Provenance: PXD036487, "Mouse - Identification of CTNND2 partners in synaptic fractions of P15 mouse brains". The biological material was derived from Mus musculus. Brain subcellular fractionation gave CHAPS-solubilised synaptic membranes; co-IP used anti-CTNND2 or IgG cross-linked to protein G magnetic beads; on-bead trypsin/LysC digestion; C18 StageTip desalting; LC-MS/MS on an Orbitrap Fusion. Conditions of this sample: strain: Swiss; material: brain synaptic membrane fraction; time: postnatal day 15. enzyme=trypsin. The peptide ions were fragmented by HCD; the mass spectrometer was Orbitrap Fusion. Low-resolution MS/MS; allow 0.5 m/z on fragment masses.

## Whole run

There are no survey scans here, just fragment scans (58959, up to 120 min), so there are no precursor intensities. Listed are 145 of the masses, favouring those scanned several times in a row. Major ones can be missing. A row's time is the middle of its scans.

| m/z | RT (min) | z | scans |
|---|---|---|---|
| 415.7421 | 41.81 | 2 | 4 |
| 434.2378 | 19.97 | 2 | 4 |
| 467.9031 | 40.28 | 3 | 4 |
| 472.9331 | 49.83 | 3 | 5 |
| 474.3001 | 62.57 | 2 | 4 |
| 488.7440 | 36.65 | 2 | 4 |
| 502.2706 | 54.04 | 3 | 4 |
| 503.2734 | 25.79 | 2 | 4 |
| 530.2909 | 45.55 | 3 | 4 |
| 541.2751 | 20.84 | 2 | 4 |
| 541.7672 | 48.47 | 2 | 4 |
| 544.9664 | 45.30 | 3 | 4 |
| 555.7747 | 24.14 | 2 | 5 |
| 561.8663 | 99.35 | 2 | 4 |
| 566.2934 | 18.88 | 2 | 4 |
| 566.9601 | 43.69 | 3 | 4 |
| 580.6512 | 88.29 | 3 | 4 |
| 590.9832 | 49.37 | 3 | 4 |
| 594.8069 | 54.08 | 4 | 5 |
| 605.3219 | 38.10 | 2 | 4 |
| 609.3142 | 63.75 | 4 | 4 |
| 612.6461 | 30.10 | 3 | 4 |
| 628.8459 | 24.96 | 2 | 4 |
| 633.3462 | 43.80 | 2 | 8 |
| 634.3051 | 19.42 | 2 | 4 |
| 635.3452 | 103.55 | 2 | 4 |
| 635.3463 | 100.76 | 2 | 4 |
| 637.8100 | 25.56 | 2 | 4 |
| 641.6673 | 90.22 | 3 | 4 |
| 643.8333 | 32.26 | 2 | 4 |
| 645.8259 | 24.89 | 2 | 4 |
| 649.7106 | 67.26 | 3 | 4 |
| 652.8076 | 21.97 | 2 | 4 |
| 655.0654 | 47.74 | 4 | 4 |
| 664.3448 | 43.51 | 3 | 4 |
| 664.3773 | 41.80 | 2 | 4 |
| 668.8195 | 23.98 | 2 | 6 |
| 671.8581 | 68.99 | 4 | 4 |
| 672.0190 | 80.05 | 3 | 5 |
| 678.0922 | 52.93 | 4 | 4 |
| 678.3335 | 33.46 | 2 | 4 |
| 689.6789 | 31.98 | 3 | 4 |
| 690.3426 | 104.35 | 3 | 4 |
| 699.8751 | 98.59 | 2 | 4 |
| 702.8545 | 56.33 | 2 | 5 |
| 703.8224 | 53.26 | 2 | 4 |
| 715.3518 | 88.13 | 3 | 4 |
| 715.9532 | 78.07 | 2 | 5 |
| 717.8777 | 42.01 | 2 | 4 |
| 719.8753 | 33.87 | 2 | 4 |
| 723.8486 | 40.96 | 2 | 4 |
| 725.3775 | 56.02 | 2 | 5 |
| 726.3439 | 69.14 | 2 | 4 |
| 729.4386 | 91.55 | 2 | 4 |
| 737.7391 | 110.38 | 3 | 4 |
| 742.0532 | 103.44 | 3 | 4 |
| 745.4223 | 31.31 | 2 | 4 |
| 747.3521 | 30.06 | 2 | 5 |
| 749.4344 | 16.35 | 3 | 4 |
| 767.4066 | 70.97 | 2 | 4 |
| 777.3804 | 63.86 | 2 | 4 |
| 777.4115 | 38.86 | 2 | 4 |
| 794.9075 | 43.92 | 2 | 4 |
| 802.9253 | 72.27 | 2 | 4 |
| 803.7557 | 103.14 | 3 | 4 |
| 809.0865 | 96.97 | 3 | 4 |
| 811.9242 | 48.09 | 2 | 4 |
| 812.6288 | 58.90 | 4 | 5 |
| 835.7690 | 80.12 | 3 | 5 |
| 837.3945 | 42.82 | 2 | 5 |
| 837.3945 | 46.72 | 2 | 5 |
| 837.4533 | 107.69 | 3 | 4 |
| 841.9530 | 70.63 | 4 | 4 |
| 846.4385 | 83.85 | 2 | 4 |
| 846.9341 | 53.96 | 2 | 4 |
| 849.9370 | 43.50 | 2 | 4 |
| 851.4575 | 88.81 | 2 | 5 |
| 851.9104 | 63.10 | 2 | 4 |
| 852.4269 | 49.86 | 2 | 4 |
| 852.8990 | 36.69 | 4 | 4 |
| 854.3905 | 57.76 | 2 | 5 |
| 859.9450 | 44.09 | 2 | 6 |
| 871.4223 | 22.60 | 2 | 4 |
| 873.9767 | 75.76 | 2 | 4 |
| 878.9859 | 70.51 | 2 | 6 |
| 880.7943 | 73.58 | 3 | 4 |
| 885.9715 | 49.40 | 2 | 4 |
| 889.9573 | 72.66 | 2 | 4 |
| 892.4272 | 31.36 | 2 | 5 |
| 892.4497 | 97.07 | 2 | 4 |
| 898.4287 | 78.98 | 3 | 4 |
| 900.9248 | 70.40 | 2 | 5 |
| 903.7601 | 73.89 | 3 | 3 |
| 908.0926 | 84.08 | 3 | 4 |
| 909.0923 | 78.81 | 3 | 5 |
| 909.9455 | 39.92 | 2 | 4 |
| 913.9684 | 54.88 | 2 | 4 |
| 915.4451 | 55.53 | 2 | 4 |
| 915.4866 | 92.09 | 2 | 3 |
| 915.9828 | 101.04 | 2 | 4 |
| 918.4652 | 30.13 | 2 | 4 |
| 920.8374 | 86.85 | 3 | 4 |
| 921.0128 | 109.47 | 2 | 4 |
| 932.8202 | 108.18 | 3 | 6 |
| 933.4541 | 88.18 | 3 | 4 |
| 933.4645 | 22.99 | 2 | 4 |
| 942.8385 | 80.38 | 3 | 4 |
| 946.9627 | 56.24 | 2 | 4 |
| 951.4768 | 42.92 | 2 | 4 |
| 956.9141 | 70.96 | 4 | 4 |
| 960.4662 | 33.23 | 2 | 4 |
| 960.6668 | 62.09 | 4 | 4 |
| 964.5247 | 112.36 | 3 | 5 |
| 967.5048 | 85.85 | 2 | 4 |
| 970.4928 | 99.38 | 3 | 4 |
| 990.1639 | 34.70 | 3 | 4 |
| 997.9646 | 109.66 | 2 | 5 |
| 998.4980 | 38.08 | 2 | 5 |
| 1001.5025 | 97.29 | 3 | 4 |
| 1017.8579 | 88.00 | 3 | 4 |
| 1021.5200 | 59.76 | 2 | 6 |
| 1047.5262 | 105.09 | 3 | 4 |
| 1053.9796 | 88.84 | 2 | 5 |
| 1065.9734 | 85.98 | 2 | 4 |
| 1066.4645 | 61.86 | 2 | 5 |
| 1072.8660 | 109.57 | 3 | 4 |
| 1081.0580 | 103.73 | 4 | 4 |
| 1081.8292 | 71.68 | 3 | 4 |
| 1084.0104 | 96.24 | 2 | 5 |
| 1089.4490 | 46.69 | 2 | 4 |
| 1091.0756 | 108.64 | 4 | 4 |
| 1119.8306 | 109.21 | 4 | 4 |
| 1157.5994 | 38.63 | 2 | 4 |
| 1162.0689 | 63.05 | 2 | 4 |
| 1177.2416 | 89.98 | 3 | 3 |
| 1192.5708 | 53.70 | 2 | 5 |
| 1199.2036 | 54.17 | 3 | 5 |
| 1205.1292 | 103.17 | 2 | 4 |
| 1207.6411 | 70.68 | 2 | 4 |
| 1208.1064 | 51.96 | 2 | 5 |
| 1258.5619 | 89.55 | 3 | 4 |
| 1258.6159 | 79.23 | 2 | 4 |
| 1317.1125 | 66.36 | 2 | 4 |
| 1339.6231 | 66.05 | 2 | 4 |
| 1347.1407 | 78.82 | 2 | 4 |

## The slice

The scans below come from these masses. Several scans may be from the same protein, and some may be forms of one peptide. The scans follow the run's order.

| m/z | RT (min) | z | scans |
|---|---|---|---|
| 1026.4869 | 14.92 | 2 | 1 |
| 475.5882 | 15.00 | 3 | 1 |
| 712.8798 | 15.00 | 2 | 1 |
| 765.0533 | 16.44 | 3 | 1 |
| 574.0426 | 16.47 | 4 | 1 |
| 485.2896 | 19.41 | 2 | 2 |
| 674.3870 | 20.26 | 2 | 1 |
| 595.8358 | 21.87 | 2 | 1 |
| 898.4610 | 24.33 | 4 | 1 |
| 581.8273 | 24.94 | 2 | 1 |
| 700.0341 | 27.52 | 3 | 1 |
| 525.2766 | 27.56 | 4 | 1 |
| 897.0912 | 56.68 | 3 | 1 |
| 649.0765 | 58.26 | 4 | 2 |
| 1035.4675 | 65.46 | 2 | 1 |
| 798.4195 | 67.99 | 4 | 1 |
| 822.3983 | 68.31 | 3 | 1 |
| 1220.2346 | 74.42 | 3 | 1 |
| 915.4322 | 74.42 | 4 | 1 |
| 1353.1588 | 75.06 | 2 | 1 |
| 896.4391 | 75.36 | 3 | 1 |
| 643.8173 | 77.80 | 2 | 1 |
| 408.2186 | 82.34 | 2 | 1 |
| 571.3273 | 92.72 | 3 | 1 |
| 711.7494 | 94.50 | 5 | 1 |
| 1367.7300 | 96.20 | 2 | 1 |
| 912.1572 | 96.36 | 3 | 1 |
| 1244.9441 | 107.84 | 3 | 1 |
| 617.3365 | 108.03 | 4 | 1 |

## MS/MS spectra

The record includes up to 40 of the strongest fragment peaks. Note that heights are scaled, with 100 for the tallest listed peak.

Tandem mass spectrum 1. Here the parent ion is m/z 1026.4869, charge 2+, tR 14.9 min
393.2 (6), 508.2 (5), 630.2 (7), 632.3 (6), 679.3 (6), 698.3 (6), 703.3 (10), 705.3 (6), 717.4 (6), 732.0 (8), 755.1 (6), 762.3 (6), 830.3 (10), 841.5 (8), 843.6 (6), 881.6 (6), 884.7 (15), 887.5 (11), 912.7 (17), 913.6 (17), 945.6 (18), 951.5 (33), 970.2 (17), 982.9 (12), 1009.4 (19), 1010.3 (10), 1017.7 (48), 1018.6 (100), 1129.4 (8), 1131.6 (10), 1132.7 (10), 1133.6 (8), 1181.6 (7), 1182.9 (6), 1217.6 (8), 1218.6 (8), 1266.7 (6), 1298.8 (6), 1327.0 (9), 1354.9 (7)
Putative IDs:
#1 QVVSEQDHNKGHSTQMAR (confidence 0.90)
Source protein: Oxysterol-binding protein-related protein 6 (Osbpl6, Q8BXR9)
Peak assignments:
830.3: y7
887.5: y8 +G
508.2: y9²⁺ +K
1129.4: y10 +N
912.7: y16²⁺
1009.4: a9
1017.7: parent-H2O²⁺

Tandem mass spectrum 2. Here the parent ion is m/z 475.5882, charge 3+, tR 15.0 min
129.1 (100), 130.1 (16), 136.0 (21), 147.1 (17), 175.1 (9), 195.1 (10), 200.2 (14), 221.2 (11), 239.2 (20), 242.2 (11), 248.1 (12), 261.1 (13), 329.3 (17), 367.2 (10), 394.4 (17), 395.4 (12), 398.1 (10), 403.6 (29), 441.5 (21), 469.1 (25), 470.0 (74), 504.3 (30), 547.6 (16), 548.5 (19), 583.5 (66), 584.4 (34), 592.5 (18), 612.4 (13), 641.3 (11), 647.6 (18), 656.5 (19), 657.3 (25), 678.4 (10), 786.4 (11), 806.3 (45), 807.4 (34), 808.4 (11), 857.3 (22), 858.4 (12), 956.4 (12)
Putative IDs:
#1 LKQVVSEQDHNK (confidence 0.99)
Source protein: Oxysterol-binding protein-related protein 6 (Osbpl6, Q8BXR9)
Peak assignments:
147.1: y1 +K
261.1: y2 +N
398.1: y3 +H
641.3: y5 +QD
857.3: y7 +SE
956.4: y8 +V
592.5: y10²⁺ +QV
656.5: y11²⁺ +K
242.2: b2 +LK
469.1: b4 +QV
129.1: y1-H2O
858.4: y7 isotope

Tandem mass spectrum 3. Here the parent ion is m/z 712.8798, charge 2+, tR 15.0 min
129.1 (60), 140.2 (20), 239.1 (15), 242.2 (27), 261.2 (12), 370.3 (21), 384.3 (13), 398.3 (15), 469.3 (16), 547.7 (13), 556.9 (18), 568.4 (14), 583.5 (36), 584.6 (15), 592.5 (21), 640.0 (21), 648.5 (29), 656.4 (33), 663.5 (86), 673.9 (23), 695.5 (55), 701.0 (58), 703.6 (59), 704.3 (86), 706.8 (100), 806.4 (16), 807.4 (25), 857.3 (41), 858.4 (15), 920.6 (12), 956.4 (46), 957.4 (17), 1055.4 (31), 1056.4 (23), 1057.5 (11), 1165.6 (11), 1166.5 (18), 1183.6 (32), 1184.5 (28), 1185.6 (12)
Same neutral mass as scan 2, in a different charge state and at about the same time. The peaks in common include scan 2's b2, b4, y2, y3, y7, y8, y10²⁺ and y11²⁺.
Putative IDs:
#1 LKQVVSEQDHNK (confidence 0.99)
Source protein: Oxysterol-binding protein-related protein 6 (Osbpl6, Q8BXR9)
Peak assignments:
261.2: y2 +NK
398.3: y3 +H
857.3: y7
956.4: y8 +V
1055.4: y9 +V
1183.6: y10 +Q
592.5: y10²⁺
656.4: y11²⁺ +K
242.2: b2 +LK
370.3: b3 +Q
469.3: b4 +V
568.4: b5 +V
640.0: b11²⁺
129.1: y1-H2O
1165.6: y10-H2O
1166.5: y10-NH3
704.3: parent-H2O²⁺
858.4: y7 isotope
957.4: y8 isotope
1056.4: y9 isotope
1184.5: y10 isotope

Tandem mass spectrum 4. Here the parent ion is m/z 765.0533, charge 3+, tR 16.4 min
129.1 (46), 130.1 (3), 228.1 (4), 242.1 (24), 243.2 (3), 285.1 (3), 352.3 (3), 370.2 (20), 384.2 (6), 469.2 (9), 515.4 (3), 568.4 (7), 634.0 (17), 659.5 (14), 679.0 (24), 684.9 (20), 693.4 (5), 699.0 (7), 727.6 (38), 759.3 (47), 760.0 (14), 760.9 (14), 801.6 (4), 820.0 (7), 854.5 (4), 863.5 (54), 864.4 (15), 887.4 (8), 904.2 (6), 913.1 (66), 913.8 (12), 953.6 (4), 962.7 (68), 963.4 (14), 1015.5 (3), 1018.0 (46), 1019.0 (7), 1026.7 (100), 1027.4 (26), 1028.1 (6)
Relative to scan 3, the neutral mass is about 868.39 Da heavier. Recurring here: that scan's b2, b3, b4 and b5. Moved by the same mass, divided by the ion's charge: scan 3's y10²⁺ to 1026.7 (y18²⁺ here).
Putative IDs:
#1 LKQVVSEQDHNKGHSTQMAR (confidence 0.90)
Source protein: Oxysterol-binding protein-related protein 6 (Osbpl6, Q8BXR9)
Peak assignments:
693.4: y6
887.4: y8 +GH
1015.5: y9 +K
634.0: y11²⁺ +HN
820.0: y14²⁺ +EQD
863.5: y15²⁺ +S
913.1: y16²⁺ +V
962.7: y17²⁺ +V
1026.7: y18²⁺ +Q
684.9: y18³⁺
727.6: y19³⁺ +K
242.1: b2 +LK
370.2: b3 +Q
469.2: b4 +V
568.4: b5 +V
285.1: b5²⁺
228.1: y2-H2O
854.5: y15-H2O²⁺
953.6: y17-H2O²⁺
352.3: b3-H2O
679.0: y18-H2O³⁺ or y18-NH3³⁺
759.3: parent-H2O³⁺

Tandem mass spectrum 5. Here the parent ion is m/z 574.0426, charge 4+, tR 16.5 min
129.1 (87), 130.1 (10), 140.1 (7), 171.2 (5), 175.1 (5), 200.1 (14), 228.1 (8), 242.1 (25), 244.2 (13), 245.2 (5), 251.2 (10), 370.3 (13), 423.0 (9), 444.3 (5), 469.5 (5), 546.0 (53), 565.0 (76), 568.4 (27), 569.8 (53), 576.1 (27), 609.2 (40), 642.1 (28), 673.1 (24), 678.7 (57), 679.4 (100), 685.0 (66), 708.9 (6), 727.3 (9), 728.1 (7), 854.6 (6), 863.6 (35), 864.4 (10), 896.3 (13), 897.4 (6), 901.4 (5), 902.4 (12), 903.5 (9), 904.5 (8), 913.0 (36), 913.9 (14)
The same neutral mass as scan 4, at another charge and at about the same time. The peaks in common include scan 4's b2, b3, b4, b5, y15²⁺, y16²⁺ and y18³⁺.
Putative IDs:
#1 LKQVVSEQDHNKGHSTQMAR (confidence 0.90)
Source protein: Oxysterol-binding protein-related protein 6 (Osbpl6, Q8BXR9)
Peak assignments:
175.1: y1 +R
444.3: y8²⁺
565.0: y10²⁺ +NK
423.0: y11³⁺ +H
863.6: y15²⁺
576.1: y15³⁺
913.0: y16²⁺ +V
609.2: y16³⁺
642.1: y17³⁺ +V
685.0: y18³⁺ +Q
242.1: b2 +LK
370.3: b3 +Q
469.5: b4 +V
568.4: b5 +V
228.1: y2-H2O
854.6: y15-H2O²⁺
569.8: parent-H2O⁴⁺

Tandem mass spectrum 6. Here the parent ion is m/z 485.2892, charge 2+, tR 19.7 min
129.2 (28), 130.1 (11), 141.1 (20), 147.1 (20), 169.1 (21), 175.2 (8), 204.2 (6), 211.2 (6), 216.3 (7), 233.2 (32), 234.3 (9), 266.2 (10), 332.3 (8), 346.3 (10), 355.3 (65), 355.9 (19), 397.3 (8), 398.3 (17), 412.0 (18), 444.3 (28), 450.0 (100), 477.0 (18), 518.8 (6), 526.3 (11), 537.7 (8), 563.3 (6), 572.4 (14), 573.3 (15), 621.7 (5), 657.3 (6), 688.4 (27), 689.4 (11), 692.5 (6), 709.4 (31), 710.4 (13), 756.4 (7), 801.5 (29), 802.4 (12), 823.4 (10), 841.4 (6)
Putative IDs:
#1 APLDIQKGK (confidence 0.99)
Source protein: Oxysterol-binding protein-related protein 6 (Osbpl6, Q8BXR9)
Peak assignments:
147.1: y1 +K
204.2: y2 +G
332.3: y3 +K
573.3: y5 +IQ
688.4: y6 +D
801.5: y7 +L
450.0: y8²⁺ +P
169.1: b2 +AP
397.3: b4 +LD
823.4: b8
141.1: a2
689.4: y6 isotope
802.4: y7 isotope

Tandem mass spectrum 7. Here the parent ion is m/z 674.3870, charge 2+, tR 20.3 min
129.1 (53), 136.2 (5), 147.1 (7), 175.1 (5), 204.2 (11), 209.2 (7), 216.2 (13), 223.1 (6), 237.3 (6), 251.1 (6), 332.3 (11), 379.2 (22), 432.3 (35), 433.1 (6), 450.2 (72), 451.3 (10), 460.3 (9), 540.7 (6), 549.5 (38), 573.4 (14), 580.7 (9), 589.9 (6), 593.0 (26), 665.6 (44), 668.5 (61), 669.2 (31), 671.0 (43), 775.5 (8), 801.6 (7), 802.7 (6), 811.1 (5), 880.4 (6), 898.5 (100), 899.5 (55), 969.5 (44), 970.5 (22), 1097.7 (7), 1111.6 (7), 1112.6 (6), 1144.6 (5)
Against scan 6, the neutral mass is about 378.20 Da heavier. Shared peaks include that scan's y1, y2, y3, y5 and y7. Shifted by that mass: scan 6's b4 to 775.5 (b7 here).
Putative IDs:
#1 YSKAPLDIQKGK (confidence 0.99)
Source protein: Oxysterol-binding protein-related protein 6 (Osbpl6, Q8BXR9)
Peak assignments:
147.1: y1 +K
204.2: y2 +G
332.3: y3 +K
460.3: y4 +Q
573.4: y5 +I
801.6: y7 +LD
898.5: y8 +P
969.5: y9 +A
1097.7: y10 +K
549.5: y10²⁺
593.0: y11²⁺ +S
251.1: b2 +YS
379.2: b3 +K
450.2: b4 +A
775.5: b7 +PLD
1144.6: b10 +IQK
129.1: y1-H2O
880.4: y8-H2O
432.3: b4-H2O
223.1: a2
665.6: parent-H2O²⁺
451.3: b4 isotope
899.5: y8 isotope
970.5: y9 isotope

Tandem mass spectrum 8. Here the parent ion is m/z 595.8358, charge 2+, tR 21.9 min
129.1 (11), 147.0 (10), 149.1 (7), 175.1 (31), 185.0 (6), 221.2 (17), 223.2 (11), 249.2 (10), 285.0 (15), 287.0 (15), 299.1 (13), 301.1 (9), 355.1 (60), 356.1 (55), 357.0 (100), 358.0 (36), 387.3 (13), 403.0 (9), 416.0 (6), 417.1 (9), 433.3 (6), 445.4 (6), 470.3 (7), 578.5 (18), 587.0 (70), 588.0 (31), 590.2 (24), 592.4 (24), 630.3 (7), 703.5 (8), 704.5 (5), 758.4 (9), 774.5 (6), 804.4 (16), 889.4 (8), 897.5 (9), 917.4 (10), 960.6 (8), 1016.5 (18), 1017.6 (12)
Putative IDs:
#1 LYRQNEIVR (confidence 0.80)
Source protein: Oxysterol-binding protein-related protein 6 (Osbpl6, Q8BXR9), if the peptide is right
Peak assignments:
175.1: y1 +R
387.3: y3 +IV
630.3: y5 +NE
758.4: y6 +Q
433.3: b3 +LYR
804.4: b6 +QNE
917.4: b7 +I
1016.5: b8 +V
897.5: y7-NH3
249.2: a2
587.0: parent-H2O²⁺
1017.6: b8 isotope

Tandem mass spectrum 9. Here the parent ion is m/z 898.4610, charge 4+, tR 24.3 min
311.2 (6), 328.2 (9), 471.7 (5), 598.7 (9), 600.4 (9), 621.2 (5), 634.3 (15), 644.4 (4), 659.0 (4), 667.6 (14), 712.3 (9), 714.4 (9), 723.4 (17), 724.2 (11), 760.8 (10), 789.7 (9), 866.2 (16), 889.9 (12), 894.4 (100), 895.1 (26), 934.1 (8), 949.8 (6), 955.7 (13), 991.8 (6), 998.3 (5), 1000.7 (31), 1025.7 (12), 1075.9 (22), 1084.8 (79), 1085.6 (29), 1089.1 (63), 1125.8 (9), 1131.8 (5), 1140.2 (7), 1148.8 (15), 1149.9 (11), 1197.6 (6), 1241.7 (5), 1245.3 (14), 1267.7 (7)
Putative IDs:
#1 QAQPSSKPASDVVQPAPVHTQGQVNDENRRPPR (confidence 0.90)
Source protein: Protein LSM14 homolog B (Lsm14b, Q8CGC4)
Peak assignments:
1000.7: y17²⁺
667.6: y17³⁺
1084.8: y19²⁺ +PA
723.4: y19³⁺
1148.8: y20²⁺ +Q
955.7: y26³⁺
998.3: y27³⁺ +K
328.2: b3 +QAQ
598.7: b12²⁺
712.3: b14²⁺ +VQ
760.8: b15²⁺ +P
889.9: b26³⁺
311.2: b3-NH3

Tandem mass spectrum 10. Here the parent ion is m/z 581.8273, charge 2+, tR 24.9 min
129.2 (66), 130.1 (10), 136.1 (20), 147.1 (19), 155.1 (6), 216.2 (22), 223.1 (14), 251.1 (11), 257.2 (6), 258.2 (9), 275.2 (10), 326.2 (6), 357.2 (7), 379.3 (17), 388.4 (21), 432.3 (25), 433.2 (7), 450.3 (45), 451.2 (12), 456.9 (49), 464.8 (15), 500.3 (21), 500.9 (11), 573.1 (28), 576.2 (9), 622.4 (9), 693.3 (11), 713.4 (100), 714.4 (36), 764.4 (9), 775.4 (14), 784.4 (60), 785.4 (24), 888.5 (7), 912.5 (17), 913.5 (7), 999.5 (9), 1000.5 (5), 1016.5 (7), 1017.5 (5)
Relative to scan 7, the neutral mass is about 185.12 Da lighter. The peaks in common include scan 7's b2, b3, b4, b7 and y1. Moved by the same mass, divided by the ion's charge: that scan's y4 to 275.2 (y2 here), y8 to 713.4 (y6 here), y9 to 784.4 (y7 here), y10 to 912.5 (y8 here), y10²⁺ to 456.9 (y8²⁺ here).
Putative IDs:
#1 YSKAPLDIQK (confidence 0.99)
Source protein: Oxysterol-binding protein-related protein 6 (Osbpl6, Q8BXR9)
Peak assignments:
147.1: y1 +K
275.2: y2 +Q
713.4: y6
357.2: y6²⁺
784.4: y7 +A
912.5: y8 +K
456.9: y8²⁺
251.1: b2 +YS
379.3: b3 +K
450.3: b4 +A
775.4: b7 +PLD
888.5: b8 +I
1016.5: b9 +Q
129.2: y1-H2O
257.2: y2-H2O
258.2: y2-NH3
432.3: b4-H2O
223.1: a2
388.4: y3 or b7²⁺
999.5: y9 or b9-NH3
573.1: parent-H2O²⁺
451.2: b4 isotope
714.4: y6 isotope
785.4: y7 isotope
913.5: y8 isotope
1017.5: b9 isotope

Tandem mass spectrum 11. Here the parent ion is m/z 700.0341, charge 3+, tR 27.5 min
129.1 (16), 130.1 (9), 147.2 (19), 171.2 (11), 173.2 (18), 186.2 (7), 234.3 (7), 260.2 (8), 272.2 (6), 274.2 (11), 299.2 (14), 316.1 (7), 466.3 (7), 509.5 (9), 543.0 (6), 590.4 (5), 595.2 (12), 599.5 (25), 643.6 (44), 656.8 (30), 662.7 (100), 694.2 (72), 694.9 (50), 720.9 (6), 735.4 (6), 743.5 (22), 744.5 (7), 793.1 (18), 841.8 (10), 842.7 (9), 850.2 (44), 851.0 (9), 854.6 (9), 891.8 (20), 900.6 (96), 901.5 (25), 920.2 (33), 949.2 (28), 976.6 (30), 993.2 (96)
Putative IDs:
#1 IGQTNVQKPDRHEGFMLK (confidence 0.99)
Source protein: Oxysterol-binding protein-related protein 6 (Osbpl6, Q8BXR9)
Peak assignments:
147.2: y1 +K
260.2: y2 +L
509.5: y8²⁺
793.1: y13²⁺
850.2: y14²⁺ +N
900.6: y15²⁺ +T
643.6: y16³⁺ +Q
993.2: y17²⁺ +G
662.7: y17³⁺
171.2: b2 +IG
299.2: b3 +Q
854.6: b15²⁺
920.2: b16²⁺ +M
976.6: b17²⁺ +L
129.1: y1-H2O
891.8: y15-H2O²⁺
743.5: y12²⁺ or b13-H2O²⁺
694.2: parent-H2O³⁺

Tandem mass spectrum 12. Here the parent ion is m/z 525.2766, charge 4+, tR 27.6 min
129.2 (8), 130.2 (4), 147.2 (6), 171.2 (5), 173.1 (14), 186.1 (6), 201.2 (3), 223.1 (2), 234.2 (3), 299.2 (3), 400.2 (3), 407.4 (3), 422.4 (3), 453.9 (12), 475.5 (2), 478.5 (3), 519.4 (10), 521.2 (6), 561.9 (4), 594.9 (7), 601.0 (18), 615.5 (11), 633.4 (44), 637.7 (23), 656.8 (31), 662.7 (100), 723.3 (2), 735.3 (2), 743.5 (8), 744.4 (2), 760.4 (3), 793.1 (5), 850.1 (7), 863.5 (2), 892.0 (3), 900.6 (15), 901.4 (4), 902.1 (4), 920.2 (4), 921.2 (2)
Same neutral mass as scan 11, at another charge and at about the same time. Shared peaks include scan 11's b2, b3, b16²⁺, y1, y13²⁺, y14²⁺, y15²⁺ and y17³⁺.
Putative IDs:
#1 IGQTNVQKPDRHEGFMLK (confidence 0.99)
Source protein: Oxysterol-binding protein-related protein 6 (Osbpl6, Q8BXR9)
Peak assignments:
147.2: y1 +K
615.5: y10²⁺
793.1: y13²⁺ +VQK
850.1: y14²⁺ +N
900.6: y15²⁺ +T
601.0: y15³⁺
662.7: y17³⁺ +GQ
171.2: b2 +IG
299.2: b3 +Q
400.2: b4 +T
920.2: b16²⁺
129.2: y1-H2O
723.3: b7-H2O
637.7: y16-H2O³⁺ or y16-NH3³⁺
656.8: y17-H2O³⁺ or y17-NH3³⁺
743.5: y12²⁺ or b13-H2O²⁺

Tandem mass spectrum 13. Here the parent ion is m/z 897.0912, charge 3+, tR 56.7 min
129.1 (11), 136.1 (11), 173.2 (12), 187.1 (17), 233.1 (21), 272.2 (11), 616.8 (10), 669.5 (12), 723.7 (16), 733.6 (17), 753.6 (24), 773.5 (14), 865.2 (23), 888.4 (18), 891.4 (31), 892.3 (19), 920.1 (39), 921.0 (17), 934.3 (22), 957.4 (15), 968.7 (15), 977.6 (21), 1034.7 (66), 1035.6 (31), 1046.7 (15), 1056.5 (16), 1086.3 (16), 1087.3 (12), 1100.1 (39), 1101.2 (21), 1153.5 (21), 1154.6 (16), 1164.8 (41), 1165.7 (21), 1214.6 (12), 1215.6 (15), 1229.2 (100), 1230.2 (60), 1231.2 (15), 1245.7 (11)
Putative IDs:
#1 TAPERFAPPVDRPAPTYSNMEEVD (confidence 0.90)
Source protein: Isoform 2 of Ubiquitin carboxyl-terminal hydrolase 19 (Usp19, Q3UJD6-2)
Peak assignments:
233.1: y2 +VD
173.2: b2 +TA
773.5: b7
669.5: b12²⁺
753.6: b14²⁺ +PA
934.3: b17²⁺ +PTY
977.6: b18²⁺ +S
1034.7: b19²⁺ +N
1100.1: b20²⁺ +M
1164.8: b21²⁺ +E
1229.2: b22²⁺ +E
968.7: b18-H2O²⁺
1153.5: a11
891.4: parent-H2O³⁺
136.1: immonium Y

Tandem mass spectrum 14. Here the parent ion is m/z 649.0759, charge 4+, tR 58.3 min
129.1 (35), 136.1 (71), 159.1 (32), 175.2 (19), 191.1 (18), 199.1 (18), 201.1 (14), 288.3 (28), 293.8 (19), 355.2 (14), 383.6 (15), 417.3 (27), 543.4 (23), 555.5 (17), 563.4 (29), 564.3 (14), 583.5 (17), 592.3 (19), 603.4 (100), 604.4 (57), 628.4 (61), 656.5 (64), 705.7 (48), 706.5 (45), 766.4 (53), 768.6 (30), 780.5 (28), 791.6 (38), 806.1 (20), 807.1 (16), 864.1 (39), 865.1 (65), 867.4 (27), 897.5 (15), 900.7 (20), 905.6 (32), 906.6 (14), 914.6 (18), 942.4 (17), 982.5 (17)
Putative IDs:
#1 KVIDANQREAWVSNDTYWELR (confidence 0.99)
Source protein: Oxysterol-binding protein-related protein 6 (Osbpl6, Q8BXR9)
Peak assignments:
175.2: y1 +R
288.3: y2 +L
417.3: y3 +E
603.4: y4 +W
766.4: y5 +Y
867.4: y6 +T
982.5: y7 +D
592.3: y9²⁺ +SN
563.4: b10²⁺
656.5: b11²⁺ +W
705.7: b12²⁺ +V
864.1: b15²⁺ +SND
914.6: b16²⁺ +T
905.6: b16-H2O²⁺
136.1: immonium Y
159.1: immonium W

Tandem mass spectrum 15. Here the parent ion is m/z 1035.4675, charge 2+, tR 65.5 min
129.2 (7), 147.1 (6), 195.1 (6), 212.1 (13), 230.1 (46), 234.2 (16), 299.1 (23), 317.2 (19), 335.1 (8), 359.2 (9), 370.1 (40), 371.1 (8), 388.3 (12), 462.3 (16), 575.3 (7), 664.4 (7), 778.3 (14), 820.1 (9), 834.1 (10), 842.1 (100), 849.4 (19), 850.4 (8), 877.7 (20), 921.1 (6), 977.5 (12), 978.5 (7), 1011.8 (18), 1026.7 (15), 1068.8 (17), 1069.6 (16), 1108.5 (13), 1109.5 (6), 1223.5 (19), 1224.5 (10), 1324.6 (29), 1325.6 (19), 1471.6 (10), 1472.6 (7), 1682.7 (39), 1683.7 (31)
Putative IDs:
#1 TQSAPNFTDMQANCVDISK (confidence 0.99)
Source protein: Oxysterol-binding protein-related protein 6 (Osbpl6, Q8BXR9)
Peak assignments:
147.1: y1 +K
234.2: y2 +S
462.3: y4 +DI
664.4: y6 +CV
778.3: y7 +N
849.4: y8 +A
977.5: y9 +Q
1108.5: y10 +M
1223.5: y11 +D
1324.6: y12 +T
1471.6: y13 +F
1682.7: y15 +PN
842.1: y15²⁺
877.7: y16²⁺ +A
921.1: y17²⁺ +S
230.1: b2 +TQ
317.2: b3 +S
388.3: b4 +A
129.2: y1-H2O
212.1: b2-H2O
299.1: b3-H2O
370.1: b4-H2O
1026.7: parent-H2O²⁺
850.4: y8 isotope
978.5: y9 isotope
1109.5: y10 isotope
1224.5: y11 isotope
1325.6: y12 isotope
1472.6: y13 isotope
1683.7: y15 isotope

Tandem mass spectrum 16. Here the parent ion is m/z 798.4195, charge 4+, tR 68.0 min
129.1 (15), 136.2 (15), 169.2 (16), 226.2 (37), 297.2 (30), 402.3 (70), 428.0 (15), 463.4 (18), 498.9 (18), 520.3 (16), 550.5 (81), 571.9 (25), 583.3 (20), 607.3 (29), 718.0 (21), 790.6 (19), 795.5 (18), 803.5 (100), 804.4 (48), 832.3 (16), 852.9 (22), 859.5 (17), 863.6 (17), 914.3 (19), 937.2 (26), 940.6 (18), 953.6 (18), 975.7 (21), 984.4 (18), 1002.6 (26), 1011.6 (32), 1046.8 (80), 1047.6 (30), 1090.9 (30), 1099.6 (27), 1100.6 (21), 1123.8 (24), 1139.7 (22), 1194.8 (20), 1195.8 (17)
Putative IDs:
#1 FVFFEKELVKEPLGNDGAAPGAAPVSGSAASK (confidence 0.90)
Source protein: Vacuolar protein sorting-associated protein 11 homolog (Vps11, Q91W86)
Peak assignments:
463.4: y5
520.3: y6 +G
607.3: y7 +S
803.5: y9 +PV
402.3: y9²⁺
1002.6: y12 +GAA
1099.6: y13 +P
550.5: y13²⁺
718.0: y24³⁺
1139.7: b9
975.7: b17²⁺
1046.8: b19²⁺ +AA
1194.8: b23²⁺
129.1: y1-H2O
953.6: y22-H2O²⁺
1123.8: b21²⁺ or y25-H2O²⁺
804.4: y9 isotope
1100.6: y13 isotope

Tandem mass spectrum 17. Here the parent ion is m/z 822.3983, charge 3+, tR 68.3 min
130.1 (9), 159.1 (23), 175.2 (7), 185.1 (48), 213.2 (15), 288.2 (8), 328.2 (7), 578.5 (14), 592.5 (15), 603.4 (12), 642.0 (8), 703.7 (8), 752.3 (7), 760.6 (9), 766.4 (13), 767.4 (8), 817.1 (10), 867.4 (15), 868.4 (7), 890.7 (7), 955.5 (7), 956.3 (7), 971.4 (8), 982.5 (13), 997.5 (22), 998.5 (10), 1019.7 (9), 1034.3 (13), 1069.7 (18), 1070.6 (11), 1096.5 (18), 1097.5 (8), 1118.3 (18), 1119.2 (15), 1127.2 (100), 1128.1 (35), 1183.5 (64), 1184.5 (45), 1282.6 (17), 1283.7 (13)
Against scan 14, the neutral mass is about 128.10 Da lighter. Shared peaks include that scan's y1, y2, y4, y5, y6 and y7.
Putative IDs:
#1 VIDANQREAWVSNDTYWELR (confidence 0.99)
Source protein: Oxysterol-binding protein-related protein 6 (Osbpl6, Q8BXR9)
Peak assignments:
175.2: y1 +R
288.2: y2 +L
603.4: y4 +WE
766.4: y5 +Y
867.4: y6 +T
982.5: y7 +D
1096.5: y8 +N
1034.3: y16²⁺
1069.7: y17²⁺ +A
1127.2: y18²⁺ +D
213.2: b2 +VI
328.2: b3 +D
997.5: b9
185.1: a2
592.5: b10²⁺ or y9²⁺
642.0: y10²⁺ or b11²⁺
1183.5: y9 or b10
1282.6: y10 or b11
159.1: immonium W
767.4: y5 isotope
868.4: y6 isotope
998.5: b9 isotope
1097.5: y8 isotope

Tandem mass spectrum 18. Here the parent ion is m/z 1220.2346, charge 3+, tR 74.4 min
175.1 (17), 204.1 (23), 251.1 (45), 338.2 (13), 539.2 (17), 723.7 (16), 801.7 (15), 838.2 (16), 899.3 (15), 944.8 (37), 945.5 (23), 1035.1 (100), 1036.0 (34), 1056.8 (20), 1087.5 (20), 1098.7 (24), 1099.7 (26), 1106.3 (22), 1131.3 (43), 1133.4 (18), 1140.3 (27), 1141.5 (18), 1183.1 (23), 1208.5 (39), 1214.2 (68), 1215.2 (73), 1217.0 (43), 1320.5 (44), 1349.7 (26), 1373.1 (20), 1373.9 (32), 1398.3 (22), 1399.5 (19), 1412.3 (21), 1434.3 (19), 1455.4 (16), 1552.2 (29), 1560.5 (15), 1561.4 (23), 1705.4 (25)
Putative IDs:
#1 LHSSNPNLCADIEFQ[Deamidated]TPPSHLTDPLESSTDYTK (confidence 0.25)
#2 LHSSNPN[Deamidated]LCADIEFQTPPSHLTDPLESSTDYTK (confidence 0.10)
The peaks do not settle the modification site.
Source protein: Oxysterol-binding protein-related protein 6 (Osbpl6, Q8BXR9), if the peptide is right
Peak assignments, assuming the first:
1140.3: y10
944.8: y17²⁺
1133.4: y20²⁺ +FQ[Deamidated]T
1455.4: y26²⁺
1560.5: y28²⁺ +PN
251.1: b2 +LH
338.2: b3 +S
539.2: b5 +SN
1552.2: y28-NH3²⁺ or y28-H2O²⁺
1214.2: parent-H2O³⁺

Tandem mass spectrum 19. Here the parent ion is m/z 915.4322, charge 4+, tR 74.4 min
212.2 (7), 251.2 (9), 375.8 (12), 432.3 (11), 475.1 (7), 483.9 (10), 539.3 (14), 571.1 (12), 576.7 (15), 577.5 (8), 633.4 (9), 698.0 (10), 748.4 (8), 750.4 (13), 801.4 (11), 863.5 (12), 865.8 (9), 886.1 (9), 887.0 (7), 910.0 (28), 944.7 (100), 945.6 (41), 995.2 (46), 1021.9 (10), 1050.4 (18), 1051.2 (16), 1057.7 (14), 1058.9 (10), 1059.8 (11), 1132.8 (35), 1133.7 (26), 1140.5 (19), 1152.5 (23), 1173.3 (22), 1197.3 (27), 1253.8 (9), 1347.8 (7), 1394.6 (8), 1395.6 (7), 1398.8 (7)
Putative IDs:
#1 LHSSNPNLCADIEFQTPPSHLTDPLESSTDYTK at M+1 (confidence 0.90)
Source protein: Oxysterol-binding protein-related protein 6 (Osbpl6, Q8BXR9)
Peak assignments:
801.4: y7
1140.5: y10 +PLE
571.1: y10²⁺
944.7: y17²⁺
995.2: y18²⁺ +T
1132.8: y20²⁺ +FQ
1197.3: y21²⁺ +E
1253.8: y22²⁺ +I
251.2: b2 +LH
539.3: b5 +SSN
750.4: b7 +PN
375.8: b7²⁺
863.5: b8 +L
432.3: b8²⁺
483.9: b9²⁺ +C
1152.5: b11 +AD
576.7: b11²⁺
633.4: b12²⁺ +I
1394.6: b13 +E
698.0: b13²⁺
886.1: b16²⁺ +FQT
1395.6: b13 isotope

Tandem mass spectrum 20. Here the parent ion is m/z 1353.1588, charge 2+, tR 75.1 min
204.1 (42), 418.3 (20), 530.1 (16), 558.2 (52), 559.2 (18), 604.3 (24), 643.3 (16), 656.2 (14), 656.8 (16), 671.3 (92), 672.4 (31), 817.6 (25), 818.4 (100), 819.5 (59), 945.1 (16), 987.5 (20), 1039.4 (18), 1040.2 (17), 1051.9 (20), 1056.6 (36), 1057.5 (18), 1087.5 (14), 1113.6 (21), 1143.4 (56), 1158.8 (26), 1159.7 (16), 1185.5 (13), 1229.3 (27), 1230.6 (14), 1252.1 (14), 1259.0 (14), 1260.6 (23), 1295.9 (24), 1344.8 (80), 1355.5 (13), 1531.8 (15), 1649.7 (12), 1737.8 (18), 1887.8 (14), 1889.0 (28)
Putative IDs:
#1 DASFHIFPATSTAESSPAANVSVVDGK (confidence 0.99)
Source protein: Oxysterol-binding protein-related protein 6 (Osbpl6, Q8BXR9)
Peak assignments:
204.1: y2 +GK
418.3: y4 +VD
604.3: y6 +SV
817.6: y8 +NV
1056.6: y11 +PAA
1143.4: y12 +S
1230.6: y13 +S
1531.8: y16 +TAE
1887.8: y20
1260.6: y25²⁺
1295.9: y26²⁺ +A
558.2: b5
671.3: b6 +I
818.4: b7 +F
1087.5: b10 +PAT
1649.7: b16
1889.0: b19 +PAA
1039.4: y11-NH3
530.1: a5
643.3: a6
559.2: b5 isotope
672.4: b6 isotope
819.5: b7 isotope
1057.5: y11 isotope

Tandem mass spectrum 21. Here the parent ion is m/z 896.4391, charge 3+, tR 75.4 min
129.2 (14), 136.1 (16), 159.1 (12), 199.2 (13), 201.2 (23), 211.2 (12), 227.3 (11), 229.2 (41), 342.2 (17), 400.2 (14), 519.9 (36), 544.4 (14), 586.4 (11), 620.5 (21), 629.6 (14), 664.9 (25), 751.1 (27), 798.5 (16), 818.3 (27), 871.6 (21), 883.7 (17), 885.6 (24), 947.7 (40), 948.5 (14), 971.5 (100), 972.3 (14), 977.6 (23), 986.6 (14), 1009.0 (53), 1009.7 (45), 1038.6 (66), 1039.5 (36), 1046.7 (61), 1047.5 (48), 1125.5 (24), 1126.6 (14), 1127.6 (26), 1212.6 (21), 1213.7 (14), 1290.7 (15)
Putative IDs:
#1 DASFHIFPATSTAESSPAANVSVVD[Dehydrated]GK (confidence 0.35)
Source protein: Oxysterol-binding protein-related protein 6 (Osbpl6, Q8BXR9), if the peptide is right
Peak assignments:
400.2: y4
586.4: y6 +SV
1038.6: y11
519.9: y11²⁺
1125.5: y12 +S
1212.6: y13 +S
1009.0: y21²⁺
211.2: b4²⁺
818.3: b7 +HIF
986.6: b9 +PA
544.4: b10²⁺ +T
664.9: b13-H2O²⁺
159.1: a2
1039.5: y11 isotope
1126.6: y12 isotope
1213.7: y13 isotope

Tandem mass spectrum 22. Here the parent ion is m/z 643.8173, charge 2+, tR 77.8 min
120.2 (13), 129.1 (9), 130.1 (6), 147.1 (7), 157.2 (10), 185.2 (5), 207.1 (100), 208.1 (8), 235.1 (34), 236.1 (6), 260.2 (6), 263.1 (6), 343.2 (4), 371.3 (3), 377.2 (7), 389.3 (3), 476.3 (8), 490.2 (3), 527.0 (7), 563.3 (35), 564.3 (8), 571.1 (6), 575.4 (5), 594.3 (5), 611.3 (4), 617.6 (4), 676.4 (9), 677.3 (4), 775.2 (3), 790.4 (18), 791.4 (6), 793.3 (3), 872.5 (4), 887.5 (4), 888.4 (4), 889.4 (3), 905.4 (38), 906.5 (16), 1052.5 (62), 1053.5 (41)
Putative IDs:
#1 SFFDNISSELK (confidence 0.99)
Source protein: Protein LSM14 homolog B (Lsm14b, Q8CGC4)
Peak assignments:
147.1: y1 +K
260.2: y2 +L
389.3: y3 +E
476.3: y4 +S
563.3: y5 +S
676.4: y6 +I
790.4: y7 +N
905.4: y8 +D
1052.5: y9 +F
527.0: y9²⁺
235.1: b2 +SF
611.3: b5 +FDN
129.1: y1-H2O
371.3: y3-H2O
887.5: y8-H2O
888.4: y8-NH3
594.3: b5-NH3
793.3: b7-H2O
207.1: a2
120.2: immonium F
564.3: y5 isotope
677.3: y6 isotope
791.4: y7 isotope
906.5: y8 isotope
1053.5: y9 isotope

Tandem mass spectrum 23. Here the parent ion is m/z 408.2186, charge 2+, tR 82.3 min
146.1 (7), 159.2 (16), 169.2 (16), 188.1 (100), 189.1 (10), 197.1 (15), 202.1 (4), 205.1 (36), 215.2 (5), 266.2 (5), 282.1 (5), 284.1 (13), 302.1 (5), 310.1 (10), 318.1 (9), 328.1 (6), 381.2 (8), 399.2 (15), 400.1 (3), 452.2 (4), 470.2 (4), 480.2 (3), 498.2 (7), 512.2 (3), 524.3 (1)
Putative IDs:
#1 VDSPVLW (confidence 0.99)
Source protein: Oxysterol-binding protein-related protein 6 (Osbpl6, Q8BXR9)
Peak assignments:
205.1: y1 +W
318.1: y2 +L
215.2: b2 +VD
302.1: b3 +S
498.2: b5 +PV
188.1: y1-NH3
197.1: b2-H2O
284.1: b3-H2O
381.2: b4-H2O
480.2: b5-H2O
470.2: a5
159.2: immonium W

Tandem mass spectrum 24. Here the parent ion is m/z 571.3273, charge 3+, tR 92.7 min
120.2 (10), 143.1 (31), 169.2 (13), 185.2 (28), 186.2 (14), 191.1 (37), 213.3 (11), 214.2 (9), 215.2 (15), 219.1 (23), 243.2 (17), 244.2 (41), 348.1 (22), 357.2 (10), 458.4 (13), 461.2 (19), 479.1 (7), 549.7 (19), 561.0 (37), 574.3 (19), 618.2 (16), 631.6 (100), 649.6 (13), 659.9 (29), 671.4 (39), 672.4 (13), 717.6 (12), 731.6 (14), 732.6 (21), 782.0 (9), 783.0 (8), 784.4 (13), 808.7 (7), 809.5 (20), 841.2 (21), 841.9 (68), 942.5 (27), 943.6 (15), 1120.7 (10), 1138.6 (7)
Putative IDs:
#1 SMEILPVGTLNVTLPK (confidence 0.99)
Source protein: Oxysterol-binding protein-related protein 6 (Osbpl6, Q8BXR9)
Peak assignments:
244.2: y2 +PK
357.2: y3 +L
458.4: y4 +T
671.4: y6 +NV
784.4: y7 +L
942.5: y9 +GT
219.1: b2 +SM
348.1: b3 +E
461.2: b4 +I
574.3: b5 +L
1120.7: y11-H2O
561.0: y11-H2O²⁺
191.1: a2
672.4: y6 isotope
943.6: y9 isotope

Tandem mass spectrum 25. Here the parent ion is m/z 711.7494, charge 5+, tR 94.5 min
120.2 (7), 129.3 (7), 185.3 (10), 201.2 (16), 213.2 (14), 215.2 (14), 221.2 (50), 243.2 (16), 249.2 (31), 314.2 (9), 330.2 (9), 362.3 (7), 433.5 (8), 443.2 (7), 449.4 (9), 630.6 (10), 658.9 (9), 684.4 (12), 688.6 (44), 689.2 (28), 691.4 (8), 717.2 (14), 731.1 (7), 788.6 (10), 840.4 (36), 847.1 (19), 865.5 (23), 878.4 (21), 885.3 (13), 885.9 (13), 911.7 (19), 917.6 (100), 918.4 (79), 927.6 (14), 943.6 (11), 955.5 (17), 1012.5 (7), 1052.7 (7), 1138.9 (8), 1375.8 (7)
Putative IDs:
#1 TFLEAELPDDFTAHLFMSFSNKFPHSSPNVK at M+1 (confidence 0.90)
Source protein: Diacylglycerol kinase beta (Dgkb, Q6NS52)
Peak assignments:
865.5: y8
433.5: y8²⁺
1012.5: y9 +F
788.6: y14²⁺
927.6: y16²⁺ +FM
1052.7: y18²⁺ +HL
1138.9: y20²⁺ +TA
847.1: y22³⁺ +DF
885.3: y23³⁺ +D
1375.8: y24²⁺ +P
917.6: y24³⁺
955.5: y25³⁺ +L
249.2: b2 +TF
362.3: b3 +L
691.4: b6 +EAE
129.3: y1-H2O
918.4: y16-H2O²⁺
221.2: a2
120.2: immonium F

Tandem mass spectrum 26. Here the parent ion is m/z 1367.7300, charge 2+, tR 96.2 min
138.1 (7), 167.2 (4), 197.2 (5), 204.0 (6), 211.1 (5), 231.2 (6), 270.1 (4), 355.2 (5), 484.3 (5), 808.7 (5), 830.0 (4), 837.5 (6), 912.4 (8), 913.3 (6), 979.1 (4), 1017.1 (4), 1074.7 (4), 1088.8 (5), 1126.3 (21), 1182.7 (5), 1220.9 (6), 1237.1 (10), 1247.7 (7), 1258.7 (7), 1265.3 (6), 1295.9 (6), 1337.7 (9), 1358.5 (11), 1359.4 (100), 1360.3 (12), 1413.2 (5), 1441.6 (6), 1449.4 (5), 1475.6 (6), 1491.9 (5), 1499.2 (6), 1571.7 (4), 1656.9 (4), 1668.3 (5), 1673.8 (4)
Putative IDs:
#1 QLLEPEPIPLSKEADSWEIIEGLK (confidence 0.60)
Source protein: Oxysterol-binding protein-related protein 6 (Osbpl6, Q8BXR9), if the peptide is right
Peak assignments:
1074.7: y9
1126.3: y20²⁺
355.2: b3 +QLL
484.3: b4 +E
1358.5: parent-H2O²⁺

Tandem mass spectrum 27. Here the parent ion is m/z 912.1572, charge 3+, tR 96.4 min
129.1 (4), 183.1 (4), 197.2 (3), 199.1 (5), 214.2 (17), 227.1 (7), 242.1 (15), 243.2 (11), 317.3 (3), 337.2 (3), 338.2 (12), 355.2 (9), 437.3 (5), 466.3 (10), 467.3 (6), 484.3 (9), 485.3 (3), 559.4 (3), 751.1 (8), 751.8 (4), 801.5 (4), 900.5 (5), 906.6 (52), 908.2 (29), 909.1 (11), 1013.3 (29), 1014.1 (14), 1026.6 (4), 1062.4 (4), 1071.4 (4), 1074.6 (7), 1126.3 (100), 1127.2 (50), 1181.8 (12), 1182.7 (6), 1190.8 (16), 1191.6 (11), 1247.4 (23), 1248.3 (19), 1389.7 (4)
Putative IDs:
#1 QLLEPEPIPLSKEADSWEIIEGLK (confidence 0.90)
Source protein: Oxysterol-binding protein-related protein 6 (Osbpl6, Q8BXR9)
Peak assignments:
317.3: y3 +GLK
559.4: y5 +IE
801.5: y7 +EI
1074.6: y9 +SW
1389.7: y12 +EAD
908.2: y16²⁺
1013.3: y18²⁺ +PI
1126.3: y20²⁺ +PE
1190.8: y21²⁺ +E
1247.4: y22²⁺ +L
242.1: b2 +QL
355.2: b3 +L
484.3: b4 +E
129.1: y1-H2O
1181.8: y21-H2O²⁺
338.2: b3-NH3
466.3: b4-H2O
214.2: a2
485.3: b4 isotope

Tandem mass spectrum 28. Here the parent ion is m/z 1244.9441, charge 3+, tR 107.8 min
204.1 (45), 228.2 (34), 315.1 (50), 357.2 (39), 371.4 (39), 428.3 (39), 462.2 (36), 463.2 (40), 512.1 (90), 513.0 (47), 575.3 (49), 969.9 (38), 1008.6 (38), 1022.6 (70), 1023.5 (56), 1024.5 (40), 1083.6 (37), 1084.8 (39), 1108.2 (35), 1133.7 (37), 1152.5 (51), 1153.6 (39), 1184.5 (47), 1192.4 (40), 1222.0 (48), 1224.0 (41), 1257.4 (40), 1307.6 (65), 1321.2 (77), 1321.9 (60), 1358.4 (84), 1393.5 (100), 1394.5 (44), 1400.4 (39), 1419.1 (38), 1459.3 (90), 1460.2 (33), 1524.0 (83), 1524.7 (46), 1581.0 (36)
Putative IDs: no reliable match

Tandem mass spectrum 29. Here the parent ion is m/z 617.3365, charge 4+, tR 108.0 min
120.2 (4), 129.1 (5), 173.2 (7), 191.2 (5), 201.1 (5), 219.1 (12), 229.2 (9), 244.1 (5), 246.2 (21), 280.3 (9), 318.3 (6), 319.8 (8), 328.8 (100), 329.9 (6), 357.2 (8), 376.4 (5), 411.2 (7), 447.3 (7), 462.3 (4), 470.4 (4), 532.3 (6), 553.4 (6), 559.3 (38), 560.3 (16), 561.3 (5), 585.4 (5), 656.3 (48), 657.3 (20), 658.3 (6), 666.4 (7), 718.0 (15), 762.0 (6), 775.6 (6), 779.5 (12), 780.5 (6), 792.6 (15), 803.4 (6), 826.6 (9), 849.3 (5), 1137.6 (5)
Putative IDs:
#1 FAVELNELDPVLKDLLPPTDAR at M+1 (confidence 0.90)
#2 FAVELN[Deamidated]ELDPVLKDLLPPTDAR (confidence 0.05)
A deamidated peptide is hard to tell from a heavier isotope of the unmodified one.
Source protein: Oxysterol-binding protein-related protein 6 (Osbpl6, Q8BXR9)
Peak assignments, assuming the first:
246.2: y2 +AR
462.3: y4 +TD
559.3: y5 +P
280.3: y5²⁺
656.3: y6 +P
328.8: y6²⁺
718.0: y13²⁺
775.6: y14²⁺ +D
219.1: b2 +FA
318.3: b3 +V
447.3: b4 +E
803.4: b7 +LNE
792.6: b14²⁺
229.2: y2-NH3
201.1: b2-H2O
191.2: a2

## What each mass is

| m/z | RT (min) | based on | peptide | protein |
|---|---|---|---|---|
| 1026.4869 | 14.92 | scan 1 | QVVSEQDHNKGHSTQMAR | Osbpl6 |
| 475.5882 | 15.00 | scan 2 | LKQVVSEQDHNK | Osbpl6 |
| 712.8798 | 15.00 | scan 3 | LKQVVSEQDHNK | Osbpl6 |
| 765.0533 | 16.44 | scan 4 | LKQVVSEQDHNKGHSTQMAR | Osbpl6 |
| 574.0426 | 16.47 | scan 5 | LKQVVSEQDHNKGHSTQMAR | Osbpl6 |
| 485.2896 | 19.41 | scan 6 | APLDIQKGK | Osbpl6 |
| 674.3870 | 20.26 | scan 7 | YSKAPLDIQKGK | Osbpl6 |
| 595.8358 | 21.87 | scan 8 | LYRQNEIVR (uncertain) | Osbpl6, if the peptide is right |
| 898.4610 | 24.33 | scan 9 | QAQPSSKPASDVVQPAPVHTQGQVNDENRRPPR | Lsm14b |
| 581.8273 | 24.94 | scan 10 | YSKAPLDIQK | Osbpl6 |
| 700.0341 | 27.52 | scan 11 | IGQTNVQKPDRHEGFMLK | Osbpl6 |
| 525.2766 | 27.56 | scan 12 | IGQTNVQKPDRHEGFMLK | Osbpl6 |
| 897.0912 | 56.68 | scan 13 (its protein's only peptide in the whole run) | TAPERFAPPVDRPAPTYSNMEEVD | Usp19 (rests on one peptide) |
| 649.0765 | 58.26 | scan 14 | KVIDANQREAWVSNDTYWELR | Osbpl6 |
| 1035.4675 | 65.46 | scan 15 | TQSAPNFTDMQANCVDISK | Osbpl6 |
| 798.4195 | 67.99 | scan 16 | FVFFEKELVKEPLGNDGAAPGAAPVSGSAASK | Vps11 |
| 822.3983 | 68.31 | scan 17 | VIDANQREAWVSNDTYWELR | Osbpl6 |
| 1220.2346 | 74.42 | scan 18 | LHSSNPNLCADIEFQ[Deamidated]TPPSHLTDPLESSTDYTK (only a guess) | Osbpl6, if the peptide is right |
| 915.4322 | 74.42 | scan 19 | LHSSNPNLCADIEFQTPPSHLTDPLESSTDYTK at M+1 | Osbpl6 |
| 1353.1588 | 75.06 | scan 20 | DASFHIFPATSTAESSPAANVSVVDGK | Osbpl6 |
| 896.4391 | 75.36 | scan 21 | DASFHIFPATSTAESSPAANVSVVD[Dehydrated]GK (only a guess) | Osbpl6, if the peptide is right |
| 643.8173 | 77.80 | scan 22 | SFFDNISSELK | Lsm14b |
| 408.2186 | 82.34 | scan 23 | VDSPVLW | Osbpl6 |
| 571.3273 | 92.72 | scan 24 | SMEILPVGTLNVTLPK | Osbpl6 |
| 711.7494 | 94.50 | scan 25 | TFLEAELPDDFTAHLFMSFSNKFPHSSPNVK at M+1 | Dgkb |
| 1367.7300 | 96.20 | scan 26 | QLLEPEPIPLSKEADSWEIIEGLK (uncertain) | Osbpl6, if the peptide is right |
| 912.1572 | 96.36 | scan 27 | QLLEPEPIPLSKEADSWEIIEGLK | Osbpl6 |
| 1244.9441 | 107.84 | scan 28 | no label | - |
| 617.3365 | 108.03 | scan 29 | FAVELNELDPVLKDLLPPTDAR at M+1 | Osbpl6 |

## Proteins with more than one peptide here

- Scans 1, 2, 3, 4, 5, 6, 7, 10, 11, 12, 14, 15, 17, 19, 20, 23, 24, 27 and 29: 16 peptides of Oxysterol-binding protein-related protein 6 (Osbpl6, Q8BXR9). These scans cover residues 54-95, 118-129, 193-219, 288-306, 366-398, 428-447, 729-744, 856-877, 925-945 and 953-959 of its 959 residues. Scans 8, 18, 21 and 26 may belong here too.
- Scans 9 and 22: 2 peptides of Protein LSM14 homolog B (Lsm14b, Q8CGC4). These scans cover residues 189-221 and 317-327 of its 385 residues.